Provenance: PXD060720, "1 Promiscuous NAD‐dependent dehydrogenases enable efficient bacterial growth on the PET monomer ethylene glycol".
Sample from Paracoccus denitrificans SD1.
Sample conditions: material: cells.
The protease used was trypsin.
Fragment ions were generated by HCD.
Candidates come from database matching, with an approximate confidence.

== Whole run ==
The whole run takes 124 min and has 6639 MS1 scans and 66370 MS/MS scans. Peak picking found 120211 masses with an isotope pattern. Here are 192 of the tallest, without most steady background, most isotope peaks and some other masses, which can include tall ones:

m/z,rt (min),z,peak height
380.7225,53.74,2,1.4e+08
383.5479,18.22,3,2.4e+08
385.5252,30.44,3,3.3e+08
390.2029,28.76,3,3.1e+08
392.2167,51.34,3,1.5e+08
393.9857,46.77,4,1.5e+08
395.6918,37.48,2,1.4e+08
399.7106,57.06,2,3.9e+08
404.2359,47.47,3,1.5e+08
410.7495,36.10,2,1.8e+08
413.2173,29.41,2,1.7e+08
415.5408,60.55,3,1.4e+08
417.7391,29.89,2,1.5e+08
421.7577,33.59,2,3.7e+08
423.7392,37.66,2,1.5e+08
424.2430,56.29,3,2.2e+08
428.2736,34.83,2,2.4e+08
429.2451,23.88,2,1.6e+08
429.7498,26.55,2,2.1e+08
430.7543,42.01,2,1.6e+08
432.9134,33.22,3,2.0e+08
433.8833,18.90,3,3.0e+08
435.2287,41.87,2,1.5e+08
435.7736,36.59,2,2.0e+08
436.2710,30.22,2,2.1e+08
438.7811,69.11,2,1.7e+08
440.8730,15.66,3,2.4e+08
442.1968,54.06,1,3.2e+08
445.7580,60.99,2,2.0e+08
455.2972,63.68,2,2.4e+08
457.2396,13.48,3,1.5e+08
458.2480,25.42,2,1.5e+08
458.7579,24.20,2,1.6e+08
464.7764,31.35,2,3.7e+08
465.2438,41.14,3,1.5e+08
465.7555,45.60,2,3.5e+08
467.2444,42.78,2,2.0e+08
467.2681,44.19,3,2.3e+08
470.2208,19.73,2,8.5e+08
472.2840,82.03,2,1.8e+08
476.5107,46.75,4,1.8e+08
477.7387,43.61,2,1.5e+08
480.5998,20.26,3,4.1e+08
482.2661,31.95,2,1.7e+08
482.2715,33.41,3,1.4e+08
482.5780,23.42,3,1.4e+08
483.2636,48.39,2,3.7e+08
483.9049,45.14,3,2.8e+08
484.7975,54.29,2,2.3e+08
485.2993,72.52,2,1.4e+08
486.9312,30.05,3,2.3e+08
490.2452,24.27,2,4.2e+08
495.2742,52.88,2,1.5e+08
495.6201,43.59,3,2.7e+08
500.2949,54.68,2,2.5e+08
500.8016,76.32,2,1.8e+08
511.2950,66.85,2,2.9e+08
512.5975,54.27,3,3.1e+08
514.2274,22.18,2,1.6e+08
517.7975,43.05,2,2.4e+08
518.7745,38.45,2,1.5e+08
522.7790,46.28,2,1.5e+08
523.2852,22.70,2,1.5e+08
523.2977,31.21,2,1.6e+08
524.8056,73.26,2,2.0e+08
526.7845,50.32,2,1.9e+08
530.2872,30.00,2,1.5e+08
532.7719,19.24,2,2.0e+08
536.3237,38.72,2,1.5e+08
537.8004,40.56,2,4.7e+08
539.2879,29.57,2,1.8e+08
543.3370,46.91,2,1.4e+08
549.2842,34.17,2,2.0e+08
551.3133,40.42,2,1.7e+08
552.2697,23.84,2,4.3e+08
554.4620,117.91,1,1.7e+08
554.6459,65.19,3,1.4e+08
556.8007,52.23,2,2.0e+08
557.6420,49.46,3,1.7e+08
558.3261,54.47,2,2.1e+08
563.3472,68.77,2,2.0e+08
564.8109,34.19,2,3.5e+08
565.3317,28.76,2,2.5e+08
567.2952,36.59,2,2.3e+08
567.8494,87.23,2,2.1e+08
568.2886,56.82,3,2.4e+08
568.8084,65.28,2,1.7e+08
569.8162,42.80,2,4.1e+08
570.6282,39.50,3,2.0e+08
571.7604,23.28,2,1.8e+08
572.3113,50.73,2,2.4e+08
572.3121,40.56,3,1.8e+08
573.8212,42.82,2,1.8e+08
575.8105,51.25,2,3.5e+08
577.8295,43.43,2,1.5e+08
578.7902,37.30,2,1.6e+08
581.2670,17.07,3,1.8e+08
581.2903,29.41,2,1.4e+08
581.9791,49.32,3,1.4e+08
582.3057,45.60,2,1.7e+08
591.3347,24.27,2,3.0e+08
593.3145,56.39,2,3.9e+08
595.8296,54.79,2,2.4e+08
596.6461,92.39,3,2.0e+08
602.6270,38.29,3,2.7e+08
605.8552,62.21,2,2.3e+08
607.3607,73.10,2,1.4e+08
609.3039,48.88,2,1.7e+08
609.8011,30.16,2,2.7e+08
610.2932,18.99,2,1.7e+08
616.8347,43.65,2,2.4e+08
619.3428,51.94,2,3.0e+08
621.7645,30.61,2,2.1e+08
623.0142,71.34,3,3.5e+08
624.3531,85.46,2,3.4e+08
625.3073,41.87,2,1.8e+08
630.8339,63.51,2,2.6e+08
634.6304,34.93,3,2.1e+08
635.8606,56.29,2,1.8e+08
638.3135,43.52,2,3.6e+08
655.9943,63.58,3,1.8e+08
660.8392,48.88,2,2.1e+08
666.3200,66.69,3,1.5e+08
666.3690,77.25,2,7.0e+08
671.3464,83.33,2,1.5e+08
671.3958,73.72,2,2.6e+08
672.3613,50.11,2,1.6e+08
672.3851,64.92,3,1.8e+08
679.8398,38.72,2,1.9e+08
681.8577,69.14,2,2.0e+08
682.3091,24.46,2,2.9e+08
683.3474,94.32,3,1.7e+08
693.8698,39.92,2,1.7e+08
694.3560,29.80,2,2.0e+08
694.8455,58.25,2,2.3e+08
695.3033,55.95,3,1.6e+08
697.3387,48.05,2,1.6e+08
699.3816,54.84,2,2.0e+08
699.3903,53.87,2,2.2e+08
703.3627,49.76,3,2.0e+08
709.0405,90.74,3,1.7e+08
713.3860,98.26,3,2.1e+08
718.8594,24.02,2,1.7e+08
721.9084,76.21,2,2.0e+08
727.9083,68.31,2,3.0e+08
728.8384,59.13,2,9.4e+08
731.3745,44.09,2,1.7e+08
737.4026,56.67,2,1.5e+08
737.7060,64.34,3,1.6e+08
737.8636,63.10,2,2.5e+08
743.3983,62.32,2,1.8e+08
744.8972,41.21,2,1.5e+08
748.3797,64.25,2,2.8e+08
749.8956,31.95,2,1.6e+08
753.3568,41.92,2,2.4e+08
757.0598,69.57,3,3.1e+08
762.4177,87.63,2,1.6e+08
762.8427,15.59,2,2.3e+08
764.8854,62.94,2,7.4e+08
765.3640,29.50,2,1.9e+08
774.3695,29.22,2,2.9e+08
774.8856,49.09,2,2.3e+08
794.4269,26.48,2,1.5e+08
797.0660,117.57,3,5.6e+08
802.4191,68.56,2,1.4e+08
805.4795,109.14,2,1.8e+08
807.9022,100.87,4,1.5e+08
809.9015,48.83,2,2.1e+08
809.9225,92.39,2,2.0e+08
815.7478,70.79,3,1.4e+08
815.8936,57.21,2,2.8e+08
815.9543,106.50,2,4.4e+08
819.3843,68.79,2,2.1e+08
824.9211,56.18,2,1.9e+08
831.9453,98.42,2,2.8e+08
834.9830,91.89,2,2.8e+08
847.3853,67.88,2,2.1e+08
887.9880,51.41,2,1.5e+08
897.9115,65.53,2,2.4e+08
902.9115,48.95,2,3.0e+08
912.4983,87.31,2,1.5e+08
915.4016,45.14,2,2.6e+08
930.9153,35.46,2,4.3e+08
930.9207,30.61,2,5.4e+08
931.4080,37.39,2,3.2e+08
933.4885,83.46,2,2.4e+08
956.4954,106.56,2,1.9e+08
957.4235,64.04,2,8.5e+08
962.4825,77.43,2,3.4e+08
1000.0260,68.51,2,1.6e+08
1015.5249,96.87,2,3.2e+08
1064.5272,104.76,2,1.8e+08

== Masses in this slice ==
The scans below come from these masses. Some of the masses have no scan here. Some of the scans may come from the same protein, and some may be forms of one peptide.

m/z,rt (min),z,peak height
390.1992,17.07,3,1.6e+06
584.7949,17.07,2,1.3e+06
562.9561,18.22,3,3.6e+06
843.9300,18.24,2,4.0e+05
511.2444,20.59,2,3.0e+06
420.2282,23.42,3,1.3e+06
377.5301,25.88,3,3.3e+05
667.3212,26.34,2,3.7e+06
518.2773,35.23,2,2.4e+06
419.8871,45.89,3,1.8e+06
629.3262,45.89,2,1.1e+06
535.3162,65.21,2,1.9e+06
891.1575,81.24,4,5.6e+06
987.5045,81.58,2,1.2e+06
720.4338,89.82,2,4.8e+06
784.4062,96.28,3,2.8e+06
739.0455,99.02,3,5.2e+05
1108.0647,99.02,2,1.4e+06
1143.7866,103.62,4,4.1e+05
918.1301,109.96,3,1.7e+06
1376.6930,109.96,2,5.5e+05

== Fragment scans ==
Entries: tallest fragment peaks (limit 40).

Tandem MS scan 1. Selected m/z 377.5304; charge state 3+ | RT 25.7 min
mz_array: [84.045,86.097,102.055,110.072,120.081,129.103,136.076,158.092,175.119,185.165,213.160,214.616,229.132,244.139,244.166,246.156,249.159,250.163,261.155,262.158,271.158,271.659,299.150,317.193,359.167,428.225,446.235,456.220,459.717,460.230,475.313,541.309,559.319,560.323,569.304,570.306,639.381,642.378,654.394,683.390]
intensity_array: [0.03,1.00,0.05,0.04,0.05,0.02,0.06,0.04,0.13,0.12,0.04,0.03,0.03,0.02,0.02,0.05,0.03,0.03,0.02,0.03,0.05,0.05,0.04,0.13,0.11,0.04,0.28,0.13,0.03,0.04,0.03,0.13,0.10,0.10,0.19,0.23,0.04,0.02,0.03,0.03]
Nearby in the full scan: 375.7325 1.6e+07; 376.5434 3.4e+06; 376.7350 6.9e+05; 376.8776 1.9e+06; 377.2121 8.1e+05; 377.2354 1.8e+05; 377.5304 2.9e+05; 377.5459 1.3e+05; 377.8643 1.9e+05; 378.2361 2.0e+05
Peaks accounted for: 175.119 -> y1 | 460.230 -> y4 | 299.150 -> y5^2 | 459.717 -> y8^2 | 213.160 -> b2 | 158.092 -> y1-NH3 | 185.165 -> a2 | 86.097 -> immonium L/I | 110.072 -> immonium H | 136.076 -> immonium Y
ID: LVASYHGMPR
Conf.: very likely
From: Ferrochelatase (hemH, A1B576)

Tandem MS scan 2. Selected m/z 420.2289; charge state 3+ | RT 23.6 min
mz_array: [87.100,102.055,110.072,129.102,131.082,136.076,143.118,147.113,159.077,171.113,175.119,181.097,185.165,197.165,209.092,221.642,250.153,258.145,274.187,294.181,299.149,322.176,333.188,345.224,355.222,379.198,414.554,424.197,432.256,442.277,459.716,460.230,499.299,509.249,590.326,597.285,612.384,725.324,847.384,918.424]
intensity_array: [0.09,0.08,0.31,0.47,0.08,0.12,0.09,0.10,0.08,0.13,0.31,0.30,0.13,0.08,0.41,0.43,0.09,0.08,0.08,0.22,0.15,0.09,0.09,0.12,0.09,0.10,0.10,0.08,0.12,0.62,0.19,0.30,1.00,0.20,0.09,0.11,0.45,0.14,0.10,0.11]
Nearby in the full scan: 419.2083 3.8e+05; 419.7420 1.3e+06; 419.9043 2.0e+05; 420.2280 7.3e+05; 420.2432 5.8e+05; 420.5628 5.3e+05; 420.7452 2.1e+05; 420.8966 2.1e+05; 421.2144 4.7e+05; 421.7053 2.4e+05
Against scan 1, the neutral mass is about 128.10 Da heavier. The peaks in common include that scan's y1, y4, y5^2 and y8^2.
Peaks accounted for: 175.119 -> y1 | 460.230 -> y4 | 597.285 -> y5 | 299.149 -> y5^2 | 847.384 -> y7 | 424.197 -> y7^2 | 918.424 -> y8 | 459.716 -> y8^2 | 509.249 -> y9^2 | 414.554 -> p-NH3^3 | 258.145 -> int VAS | 110.072 -> immonium H | 136.076 -> immonium Y
ID: KLVASYHGMPR
Conf.: near certain
From: Ferrochelatase (hemH, A1B576)
Apparently also in the isolation window: EPLGPAVR (2+, m/z 419.74): 274.187 -> y2 | 345.224 -> y3 | 442.277 -> y4 | 499.299 -> y5 | 612.384 -> y6

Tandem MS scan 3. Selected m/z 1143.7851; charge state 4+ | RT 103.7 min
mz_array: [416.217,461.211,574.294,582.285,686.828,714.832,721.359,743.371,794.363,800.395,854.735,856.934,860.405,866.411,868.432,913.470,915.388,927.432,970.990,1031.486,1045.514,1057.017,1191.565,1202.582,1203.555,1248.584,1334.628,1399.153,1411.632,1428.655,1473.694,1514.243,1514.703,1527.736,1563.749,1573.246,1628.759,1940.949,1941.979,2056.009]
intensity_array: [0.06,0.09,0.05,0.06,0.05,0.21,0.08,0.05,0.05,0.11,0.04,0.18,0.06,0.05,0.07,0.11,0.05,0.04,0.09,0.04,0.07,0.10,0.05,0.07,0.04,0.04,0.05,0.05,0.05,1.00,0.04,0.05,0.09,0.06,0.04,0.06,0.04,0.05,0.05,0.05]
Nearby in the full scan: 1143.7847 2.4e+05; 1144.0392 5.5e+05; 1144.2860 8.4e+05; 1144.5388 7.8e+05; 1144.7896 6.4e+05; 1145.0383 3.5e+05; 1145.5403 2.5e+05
Peaks accounted for: none
ID: no confident match

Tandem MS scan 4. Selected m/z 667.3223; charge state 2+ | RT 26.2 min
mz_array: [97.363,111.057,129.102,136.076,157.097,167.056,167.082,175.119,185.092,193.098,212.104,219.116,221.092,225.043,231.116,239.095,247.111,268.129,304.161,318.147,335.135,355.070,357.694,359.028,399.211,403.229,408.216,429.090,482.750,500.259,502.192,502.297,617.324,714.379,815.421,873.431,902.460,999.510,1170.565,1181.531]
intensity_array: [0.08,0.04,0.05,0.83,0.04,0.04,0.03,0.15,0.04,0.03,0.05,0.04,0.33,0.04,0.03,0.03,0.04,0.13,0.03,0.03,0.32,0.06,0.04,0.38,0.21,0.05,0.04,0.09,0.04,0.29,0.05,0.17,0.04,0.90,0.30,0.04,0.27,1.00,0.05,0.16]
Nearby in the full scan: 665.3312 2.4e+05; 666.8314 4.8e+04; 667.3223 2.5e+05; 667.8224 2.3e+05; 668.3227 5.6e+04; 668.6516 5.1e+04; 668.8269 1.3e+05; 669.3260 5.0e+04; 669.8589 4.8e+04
Peaks accounted for: 175.119 -> y1 | 304.161 -> y2 | 403.229 -> y3 | 502.297 -> y4 | 617.324 -> y5 | 714.379 -> y6 | 357.694 -> y6^2 | 815.421 -> y7 | 408.216 -> y7^2 | 902.460 -> y8 | 999.510 -> y9 | 500.259 -> y9^2 | 1170.565 -> y11 | 221.092 -> b2 | 335.135 -> b3 | 399.211 -> y7-H2O^2 | 502.192 -> b5-NH3 | 193.098 -> a2 | 157.097 -> int PS-CO | 167.082 -> int PS-H2O | 185.092 -> int PS | 212.104 -> int NP | 136.076 -> immonium Y
ID: YGNPSTPDVVER
Conf.: near certain
From: Ferrochelatase (hemH, A1B576)

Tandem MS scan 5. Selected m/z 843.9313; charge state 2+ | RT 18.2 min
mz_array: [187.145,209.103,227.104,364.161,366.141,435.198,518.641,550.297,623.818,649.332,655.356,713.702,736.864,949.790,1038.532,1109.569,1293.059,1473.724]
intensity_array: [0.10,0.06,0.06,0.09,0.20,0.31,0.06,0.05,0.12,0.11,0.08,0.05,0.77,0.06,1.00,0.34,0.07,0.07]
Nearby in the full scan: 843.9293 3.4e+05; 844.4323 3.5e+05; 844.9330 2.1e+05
Peaks accounted for: 655.356 -> y6 | 1038.532 -> y10 | 1109.569 -> y11 | 623.818 -> y12^2 | 736.864 -> y14^2 | 649.332 -> b6 | 187.145 -> a2 | 209.103 -> int HA | 227.104 -> int PE | 364.161 -> int PEH | 435.198 -> int PEHA
ID: TLPEHAPASQPQSPAR
Conf.: very likely
From: Ferrochelatase (hemH, A1B576)

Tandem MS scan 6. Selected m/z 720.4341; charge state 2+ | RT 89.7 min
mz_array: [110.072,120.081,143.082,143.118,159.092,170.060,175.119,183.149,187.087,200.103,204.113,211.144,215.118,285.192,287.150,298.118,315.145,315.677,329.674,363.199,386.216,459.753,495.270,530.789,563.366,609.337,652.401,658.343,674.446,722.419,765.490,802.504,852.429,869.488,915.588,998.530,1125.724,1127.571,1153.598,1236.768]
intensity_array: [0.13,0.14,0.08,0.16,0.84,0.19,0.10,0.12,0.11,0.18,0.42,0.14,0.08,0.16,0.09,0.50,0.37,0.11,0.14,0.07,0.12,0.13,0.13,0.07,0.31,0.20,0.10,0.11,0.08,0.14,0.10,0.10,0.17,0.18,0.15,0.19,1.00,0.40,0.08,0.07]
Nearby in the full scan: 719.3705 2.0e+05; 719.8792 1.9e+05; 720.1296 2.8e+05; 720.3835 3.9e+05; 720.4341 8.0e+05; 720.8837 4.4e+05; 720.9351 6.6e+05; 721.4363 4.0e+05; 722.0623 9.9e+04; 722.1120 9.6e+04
Peaks accounted for: 674.446 -> y6 | 802.504 -> y7 | 915.588 -> y8 | 1125.724 -> y10 | 563.366 -> y10^2 | 315.145 -> b2 | 298.118 -> b2-NH3 | 287.150 -> a2 | 183.149 -> int PL-CO | 211.144 -> int PL | 652.401 -> int PLLQTV | 159.092 -> immonium W
ID: WQPLLQTVILTK
Conf.: very likely
From: Ferrochelatase (hemH, A1B576)
Apparently also in the isolation window: AAGIEEFIFVTSR (2+, m/z 720.38): 143.082 -> b2 | 175.119 -> y1 | 200.103 -> b3 | 363.199 -> y3 | 609.337 -> y5 | 722.419 -> y6 | 869.488 -> y7 | 998.530 -> y8 | 1127.571 -> y9

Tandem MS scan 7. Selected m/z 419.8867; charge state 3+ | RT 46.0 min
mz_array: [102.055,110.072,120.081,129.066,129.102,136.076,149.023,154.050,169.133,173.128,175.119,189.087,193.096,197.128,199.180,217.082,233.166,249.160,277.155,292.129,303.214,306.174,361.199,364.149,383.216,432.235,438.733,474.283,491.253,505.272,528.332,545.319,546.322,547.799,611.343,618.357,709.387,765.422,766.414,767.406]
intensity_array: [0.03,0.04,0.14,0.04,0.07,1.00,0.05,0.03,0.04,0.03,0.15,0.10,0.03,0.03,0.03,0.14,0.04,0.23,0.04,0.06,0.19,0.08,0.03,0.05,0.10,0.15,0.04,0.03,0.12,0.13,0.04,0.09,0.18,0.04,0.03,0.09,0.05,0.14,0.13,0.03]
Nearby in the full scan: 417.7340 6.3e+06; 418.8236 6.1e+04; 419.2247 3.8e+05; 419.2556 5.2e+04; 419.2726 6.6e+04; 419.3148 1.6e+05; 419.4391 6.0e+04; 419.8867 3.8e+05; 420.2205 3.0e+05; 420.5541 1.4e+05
Peaks accounted for: 175.119 -> y1 | 303.214 -> y2 | 505.272 -> y4 | 618.357 -> y5 | 765.422 -> y6 | 383.216 -> y6^2 | 491.253 -> y8^2 | 547.799 -> y9^2 | 277.155 -> b2 | 438.733 -> y7-H2O^2 | 249.160 -> a2 | 189.087 -> int SE-CO | 217.082 -> int SE | 364.149 -> int SEF | 102.055 -> immonium E | 120.081 -> immonium F | 136.076 -> immonium Y
ID: YLSEFLSDKR
Conf.: near certain
From: Ferrochelatase (hemH, A1B576)

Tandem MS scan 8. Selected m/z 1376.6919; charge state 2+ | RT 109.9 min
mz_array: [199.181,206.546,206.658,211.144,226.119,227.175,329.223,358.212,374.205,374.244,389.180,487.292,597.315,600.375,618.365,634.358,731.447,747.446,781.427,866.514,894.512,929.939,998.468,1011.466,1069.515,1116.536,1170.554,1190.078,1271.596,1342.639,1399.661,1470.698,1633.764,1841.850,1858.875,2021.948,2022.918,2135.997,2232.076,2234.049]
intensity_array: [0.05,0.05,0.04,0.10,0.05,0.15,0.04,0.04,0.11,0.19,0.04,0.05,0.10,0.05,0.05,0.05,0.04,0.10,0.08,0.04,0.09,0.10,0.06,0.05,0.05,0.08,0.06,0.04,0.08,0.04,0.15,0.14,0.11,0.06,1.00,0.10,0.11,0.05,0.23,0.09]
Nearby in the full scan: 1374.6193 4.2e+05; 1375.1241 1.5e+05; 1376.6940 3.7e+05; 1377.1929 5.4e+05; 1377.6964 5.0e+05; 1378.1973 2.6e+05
Peaks accounted for: 597.315 -> y4 | 998.468 -> y8 | 1069.515 -> y9 | 1170.554 -> y10 | 1271.596 -> y11 | 1342.639 -> y12 | 1399.661 -> y13 | 1470.698 -> y14 | 1633.764 -> y15 | 1858.875 -> y17 | 929.939 -> y17^2 | 2021.948 -> y18 | 1011.466 -> y18^2 | 2232.076 -> y20 | 1116.536 -> y20^2 | 1190.078 -> y21^2 | 227.175 -> b2 | 374.244 -> b3 | 618.365 -> b5 | 731.447 -> b6 | 894.512 -> b7 | 1841.850 -> y17-NH3 | 199.181 -> a2 | 866.514 -> a7 | 211.144 -> int PL | 226.119 -> int PQ | 358.212 -> int FPL | 374.205 -> int PLY | 389.180 -> int YPQ
ID: ILFFPLYPQYAGATTATANDQFFR
Conf.: near certain
From: Ferrochelatase (hemH, A1B576)

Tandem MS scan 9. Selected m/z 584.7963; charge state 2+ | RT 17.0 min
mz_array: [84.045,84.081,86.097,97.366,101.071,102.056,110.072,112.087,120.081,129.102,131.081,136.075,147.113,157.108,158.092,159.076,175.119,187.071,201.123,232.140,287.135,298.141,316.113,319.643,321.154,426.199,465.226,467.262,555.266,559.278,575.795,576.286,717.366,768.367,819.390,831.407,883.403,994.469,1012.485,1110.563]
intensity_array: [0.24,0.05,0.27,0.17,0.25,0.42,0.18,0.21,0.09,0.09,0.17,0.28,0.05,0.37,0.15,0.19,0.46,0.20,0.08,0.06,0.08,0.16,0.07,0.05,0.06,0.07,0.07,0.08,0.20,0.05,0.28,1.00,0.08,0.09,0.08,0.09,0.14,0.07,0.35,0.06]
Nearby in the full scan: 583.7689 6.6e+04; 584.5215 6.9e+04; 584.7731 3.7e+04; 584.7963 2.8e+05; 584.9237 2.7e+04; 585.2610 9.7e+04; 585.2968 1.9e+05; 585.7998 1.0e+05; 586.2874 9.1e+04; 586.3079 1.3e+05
Peaks accounted for: 175.119 -> y1 | 768.367 -> y7 | 1012.485 -> y9 | 717.366 -> b7 | 831.407 -> b8 | 994.469 -> b9 | 157.108 -> y1-H2O | 158.092 -> y1-NH3 | 321.154 -> y2-NH3 | 575.795 -> p-H2O^2 | 576.286 -> p-NH3^2 | 112.087 -> immonium R-NH3 | 120.081 -> immonium F | 136.075 -> immonium Y
ID: RPFTSGANYR
Conf.: near certain
From: Ferrochelatase (hemH, A1B576)

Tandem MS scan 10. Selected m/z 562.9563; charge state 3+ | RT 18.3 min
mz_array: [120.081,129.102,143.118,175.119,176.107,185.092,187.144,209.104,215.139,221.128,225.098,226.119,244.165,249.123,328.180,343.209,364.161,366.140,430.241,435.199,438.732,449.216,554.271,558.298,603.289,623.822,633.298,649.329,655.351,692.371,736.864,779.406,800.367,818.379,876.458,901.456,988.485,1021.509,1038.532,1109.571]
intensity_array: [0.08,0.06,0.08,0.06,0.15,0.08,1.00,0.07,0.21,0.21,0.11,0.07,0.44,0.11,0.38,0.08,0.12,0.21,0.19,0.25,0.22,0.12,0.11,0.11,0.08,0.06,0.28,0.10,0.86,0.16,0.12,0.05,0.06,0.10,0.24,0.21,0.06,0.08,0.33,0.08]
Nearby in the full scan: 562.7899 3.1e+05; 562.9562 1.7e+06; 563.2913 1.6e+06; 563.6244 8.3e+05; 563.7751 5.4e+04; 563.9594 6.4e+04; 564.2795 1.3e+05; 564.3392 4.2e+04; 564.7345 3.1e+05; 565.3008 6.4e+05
The same neutral mass as scan 5, in a different charge state and at about the same time. Recurring here: that scan's b6, y6, y10, y11, y12^2 and y14^2.
Peaks accounted for: 175.119 -> y1 | 343.209 -> y3 | 430.241 -> y4 | 558.298 -> y5 | 655.351 -> y6 | 328.180 -> y6^2 | 1038.532 -> y10 | 1109.571 -> y11 | 623.822 -> y12^2 | 736.864 -> y14^2 | 215.139 -> b2 | 649.329 -> b6 | 1021.509 -> y10-NH3 | 187.144 -> a2 | 185.092 -> int SP | 209.104 -> int HA | 226.119 -> int QP | 364.161 -> int PEH | 435.199 -> int PEHA | 603.289 -> int PEHAPA
ID: TLPEHAPASQPQSPAR
Conf.: near certain
From: Ferrochelatase (hemH, A1B576)

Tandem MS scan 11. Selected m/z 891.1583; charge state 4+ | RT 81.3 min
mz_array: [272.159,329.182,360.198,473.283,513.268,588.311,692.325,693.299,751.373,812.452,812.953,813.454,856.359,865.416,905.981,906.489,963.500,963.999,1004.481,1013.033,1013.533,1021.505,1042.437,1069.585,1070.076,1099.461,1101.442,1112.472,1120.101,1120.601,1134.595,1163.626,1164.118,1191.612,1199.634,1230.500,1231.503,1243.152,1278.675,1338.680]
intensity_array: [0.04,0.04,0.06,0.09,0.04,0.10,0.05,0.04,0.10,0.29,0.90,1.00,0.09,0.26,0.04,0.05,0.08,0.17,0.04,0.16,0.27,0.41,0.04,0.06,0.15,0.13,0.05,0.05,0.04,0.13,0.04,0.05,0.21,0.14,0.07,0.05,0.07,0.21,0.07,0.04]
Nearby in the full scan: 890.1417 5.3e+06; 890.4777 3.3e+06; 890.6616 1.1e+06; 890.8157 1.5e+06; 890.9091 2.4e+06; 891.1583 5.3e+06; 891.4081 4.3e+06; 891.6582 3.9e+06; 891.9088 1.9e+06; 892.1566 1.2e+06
Peaks accounted for: none
ID: unassigned
Part of the spectrum fits: TNLEAYIANNDRDSNETDNAFGIGVNYDLGGAR (4+, m/z 890.66): 329.182 -> b3 | 360.198 -> y4 | 473.283 -> y5 | 588.311 -> y6 | 692.325 -> b6 | 751.373 -> y7 | 865.416 -> y8 | 1021.505 -> y10 | 1134.595 -> y11 | 1191.612 -> y12 | 1338.680 -> y13

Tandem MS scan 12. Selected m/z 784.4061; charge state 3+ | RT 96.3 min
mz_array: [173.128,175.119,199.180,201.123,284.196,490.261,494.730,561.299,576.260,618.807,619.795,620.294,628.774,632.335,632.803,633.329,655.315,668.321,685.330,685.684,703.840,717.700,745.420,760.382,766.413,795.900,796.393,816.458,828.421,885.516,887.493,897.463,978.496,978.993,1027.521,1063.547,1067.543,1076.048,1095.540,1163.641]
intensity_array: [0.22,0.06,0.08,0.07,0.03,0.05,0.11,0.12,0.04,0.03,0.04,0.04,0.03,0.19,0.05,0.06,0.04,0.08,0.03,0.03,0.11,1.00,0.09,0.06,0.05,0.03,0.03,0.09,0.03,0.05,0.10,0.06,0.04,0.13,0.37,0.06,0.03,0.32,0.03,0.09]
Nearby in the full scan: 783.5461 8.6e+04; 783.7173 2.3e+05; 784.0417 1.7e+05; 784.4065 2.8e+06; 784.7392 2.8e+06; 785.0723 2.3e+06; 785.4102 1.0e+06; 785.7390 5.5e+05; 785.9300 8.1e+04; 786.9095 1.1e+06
Peaks accounted for: 175.119 -> y1 | 490.261 -> y4 | 561.299 -> y5 | 632.335 -> y6 | 745.420 -> y7 | 816.458 -> y8 | 887.493 -> y9 | 1163.641 -> y11 | 766.413 -> y14^2 | 897.463 -> y16^2 | 978.993 -> y17^2 | 1027.521 -> y18^2 | 1076.048 -> y19^2 | 717.700 -> y19^3 | 201.123 -> b2 | 1067.543 -> y19-NH3^2 | 173.128 -> a2
ID: TVPPYFDRPDYIAALAASVER
Conf.: near certain
From: Ferrochelatase (hemH, A1B576)

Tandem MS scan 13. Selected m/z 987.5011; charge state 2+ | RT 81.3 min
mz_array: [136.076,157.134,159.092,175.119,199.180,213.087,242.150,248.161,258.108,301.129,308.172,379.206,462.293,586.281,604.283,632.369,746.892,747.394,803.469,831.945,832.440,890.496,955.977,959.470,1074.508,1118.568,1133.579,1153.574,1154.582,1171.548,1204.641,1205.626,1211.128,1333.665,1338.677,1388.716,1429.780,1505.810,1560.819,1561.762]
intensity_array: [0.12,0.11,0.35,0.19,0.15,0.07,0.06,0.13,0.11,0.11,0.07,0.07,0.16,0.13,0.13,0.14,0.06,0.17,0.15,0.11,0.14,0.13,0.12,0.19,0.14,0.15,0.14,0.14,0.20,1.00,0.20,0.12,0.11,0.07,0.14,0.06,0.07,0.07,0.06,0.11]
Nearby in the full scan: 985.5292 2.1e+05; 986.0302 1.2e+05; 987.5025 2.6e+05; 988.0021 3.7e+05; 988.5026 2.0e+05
Peaks accounted for: 248.161 -> y2 | 462.293 -> y4 | 803.469 -> y7 | 890.496 -> y8 | 1133.579 -> y10 | 1204.641 -> y11 | 1333.665 -> y12 | 1561.762 -> y14 | 1171.548 -> b10 | 199.180 -> a2 | 301.129 -> int WN | 159.092 -> immonium W
ID: LIWNNEANESPLMTITK
Conf.: near certain
From: Ferrochelatase (hemH, A1B576)

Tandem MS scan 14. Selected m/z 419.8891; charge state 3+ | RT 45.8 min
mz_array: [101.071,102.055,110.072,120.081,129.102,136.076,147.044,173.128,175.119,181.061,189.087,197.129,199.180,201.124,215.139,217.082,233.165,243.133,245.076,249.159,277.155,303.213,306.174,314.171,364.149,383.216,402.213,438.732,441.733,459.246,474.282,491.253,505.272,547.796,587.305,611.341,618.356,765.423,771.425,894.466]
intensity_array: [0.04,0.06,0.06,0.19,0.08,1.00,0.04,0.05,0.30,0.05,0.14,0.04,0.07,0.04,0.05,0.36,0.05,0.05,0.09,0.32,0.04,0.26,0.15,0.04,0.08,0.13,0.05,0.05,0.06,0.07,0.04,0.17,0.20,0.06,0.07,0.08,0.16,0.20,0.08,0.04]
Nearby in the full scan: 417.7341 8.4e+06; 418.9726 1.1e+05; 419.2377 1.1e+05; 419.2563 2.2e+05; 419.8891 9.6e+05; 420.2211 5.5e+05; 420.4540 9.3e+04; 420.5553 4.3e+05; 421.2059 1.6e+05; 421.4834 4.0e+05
Same precursor as scan 7 and at about the same time. Shared peaks include scan 7's y1, y2, y4, y5, y6, y6^2, y8^2 and y9^2.
Peaks accounted for: 175.119 -> y1 | 303.213 -> y2 | 505.272 -> y4 | 618.356 -> y5 | 765.423 -> y6 | 383.216 -> y6^2 | 894.466 -> y7 | 491.253 -> y8^2 | 547.796 -> y9^2 | 277.155 -> b2 | 438.732 -> y7-H2O^2 | 249.159 -> a2 | 173.128 -> int LS-CO | 189.087 -> int SE-CO | 201.124 -> int LS | 217.082 -> int SE | 364.149 -> int SEF | 102.055 -> immonium E | 120.081 -> immonium F | 136.076 -> immonium Y
ID: YLSEFLSDKR
Conf.: near certain
From: Ferrochelatase (hemH, A1B576)

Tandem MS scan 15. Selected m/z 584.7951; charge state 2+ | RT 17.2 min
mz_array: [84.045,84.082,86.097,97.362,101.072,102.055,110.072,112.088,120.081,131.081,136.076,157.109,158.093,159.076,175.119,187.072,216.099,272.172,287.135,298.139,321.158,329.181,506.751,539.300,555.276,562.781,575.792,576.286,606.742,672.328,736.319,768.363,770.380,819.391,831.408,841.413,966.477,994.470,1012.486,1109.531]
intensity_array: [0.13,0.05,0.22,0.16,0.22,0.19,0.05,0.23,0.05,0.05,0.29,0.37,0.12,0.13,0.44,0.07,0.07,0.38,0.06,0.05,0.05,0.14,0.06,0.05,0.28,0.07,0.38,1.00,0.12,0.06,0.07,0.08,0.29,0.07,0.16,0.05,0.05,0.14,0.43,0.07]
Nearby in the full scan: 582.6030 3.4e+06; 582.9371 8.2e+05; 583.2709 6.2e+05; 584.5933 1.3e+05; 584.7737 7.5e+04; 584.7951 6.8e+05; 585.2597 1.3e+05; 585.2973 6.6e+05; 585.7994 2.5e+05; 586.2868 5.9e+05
Same precursor as scan 9 and at about the same time. Recurring here: that scan's b8, b9, y1, y7 and y9.
Peaks accounted for: 175.119 -> y1 | 768.363 -> y7 | 1012.486 -> y9 | 506.751 -> y9^2 | 831.408 -> b8 | 994.470 -> b9 | 157.109 -> y1-H2O | 158.093 -> y1-NH3 | 321.158 -> y2-NH3 | 966.477 -> a9 | 575.792 -> p-H2O^2 | 576.286 -> p-NH3^2 | 216.099 -> int SGA | 112.088 -> immonium R-NH3 | 120.081 -> immonium F | 136.076 -> immonium Y
ID: RPFTSGANYR
Conf.: very likely
From: Ferrochelatase (hemH, A1B576)

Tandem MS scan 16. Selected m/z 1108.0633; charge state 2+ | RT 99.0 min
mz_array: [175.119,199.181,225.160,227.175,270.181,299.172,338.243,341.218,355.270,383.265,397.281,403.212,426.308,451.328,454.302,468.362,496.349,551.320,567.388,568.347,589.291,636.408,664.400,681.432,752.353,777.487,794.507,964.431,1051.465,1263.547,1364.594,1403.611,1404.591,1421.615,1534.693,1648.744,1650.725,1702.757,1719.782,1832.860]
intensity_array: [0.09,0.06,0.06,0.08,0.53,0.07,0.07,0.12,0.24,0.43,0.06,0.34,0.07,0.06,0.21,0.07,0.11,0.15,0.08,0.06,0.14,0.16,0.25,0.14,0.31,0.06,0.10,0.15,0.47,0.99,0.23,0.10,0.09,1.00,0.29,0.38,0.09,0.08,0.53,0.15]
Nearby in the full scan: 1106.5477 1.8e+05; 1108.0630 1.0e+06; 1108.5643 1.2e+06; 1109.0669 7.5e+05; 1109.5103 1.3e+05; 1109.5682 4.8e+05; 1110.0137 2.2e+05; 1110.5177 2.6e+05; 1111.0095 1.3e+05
Peaks accounted for: 175.119 -> y1 | 403.212 -> y3 | 589.291 -> y4 | 752.353 -> y5 | 964.431 -> y7 | 1051.465 -> y8 | 1263.547 -> y10 | 1364.594 -> y11 | 1421.615 -> y12 | 1534.693 -> y13 | 1648.744 -> y14 | 1719.782 -> y15 | 1832.860 -> y16 | 270.181 -> b3 | 383.265 -> b4 | 496.349 -> b5 | 567.388 -> b6 | 681.432 -> b7 | 794.507 -> b8 | 1403.611 -> y12-H2O | 1404.591 -> y12-NH3 | 1702.757 -> y15-NH3 | 664.400 -> b7-NH3 | 777.487 -> b8-NH3 | 355.270 -> a4 | 199.181 -> int LI-CO | 227.175 -> int LI | 299.172 -> int IAN | 397.281 -> int VLIA
ID: IGVLIANLGTPDSPDYWPMR
Conf.: near certain
From: Ferrochelatase (hemH, A1B576)

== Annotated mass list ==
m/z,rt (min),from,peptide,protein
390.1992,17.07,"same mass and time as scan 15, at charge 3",RPFTSGANYR,hemH
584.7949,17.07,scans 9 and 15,RPFTSGANYR,hemH
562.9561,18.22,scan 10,TLPEHAPASQPQSPAR,hemH
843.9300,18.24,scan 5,TLPEHAPASQPQSPAR,hemH
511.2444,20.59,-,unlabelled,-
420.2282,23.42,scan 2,KLVASYHGMPR,hemH
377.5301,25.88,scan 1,LVASYHGMPR,hemH
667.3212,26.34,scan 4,YGNPSTPDVVER,hemH
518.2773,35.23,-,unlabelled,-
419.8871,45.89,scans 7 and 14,YLSEFLSDKR,hemH
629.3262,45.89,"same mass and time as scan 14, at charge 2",YLSEFLSDKR,hemH
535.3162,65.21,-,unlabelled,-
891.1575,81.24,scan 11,unlabelled,-
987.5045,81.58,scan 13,LIWNNEANESPLMTITK,hemH
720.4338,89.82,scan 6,WQPLLQTVILTK,hemH
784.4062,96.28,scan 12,TVPPYFDRPDYIAALAASVER,hemH
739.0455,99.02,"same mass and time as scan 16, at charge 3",IGVLIANLGTPDSPDYWPMR,hemH
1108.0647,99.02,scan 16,IGVLIANLGTPDSPDYWPMR,hemH
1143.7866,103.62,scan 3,unlabelled,-
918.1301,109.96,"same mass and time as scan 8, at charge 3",ILFFPLYPQYAGATTATANDQFFR,hemH
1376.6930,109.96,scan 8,ILFFPLYPQYAGATTATANDQFFR,hemH

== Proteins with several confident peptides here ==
- Scans 1, 2, 4, 5, 6, 7, 8, 9, 10, 12, 13, 14, 15 and 16: 11 peptides of Ferrochelatase (hemH, A1B576). These scans cover residues 2-17, 19-38, 40-49, 58-96, 122-133, 142-165, 178-198 and 207-217 of its 343 residues.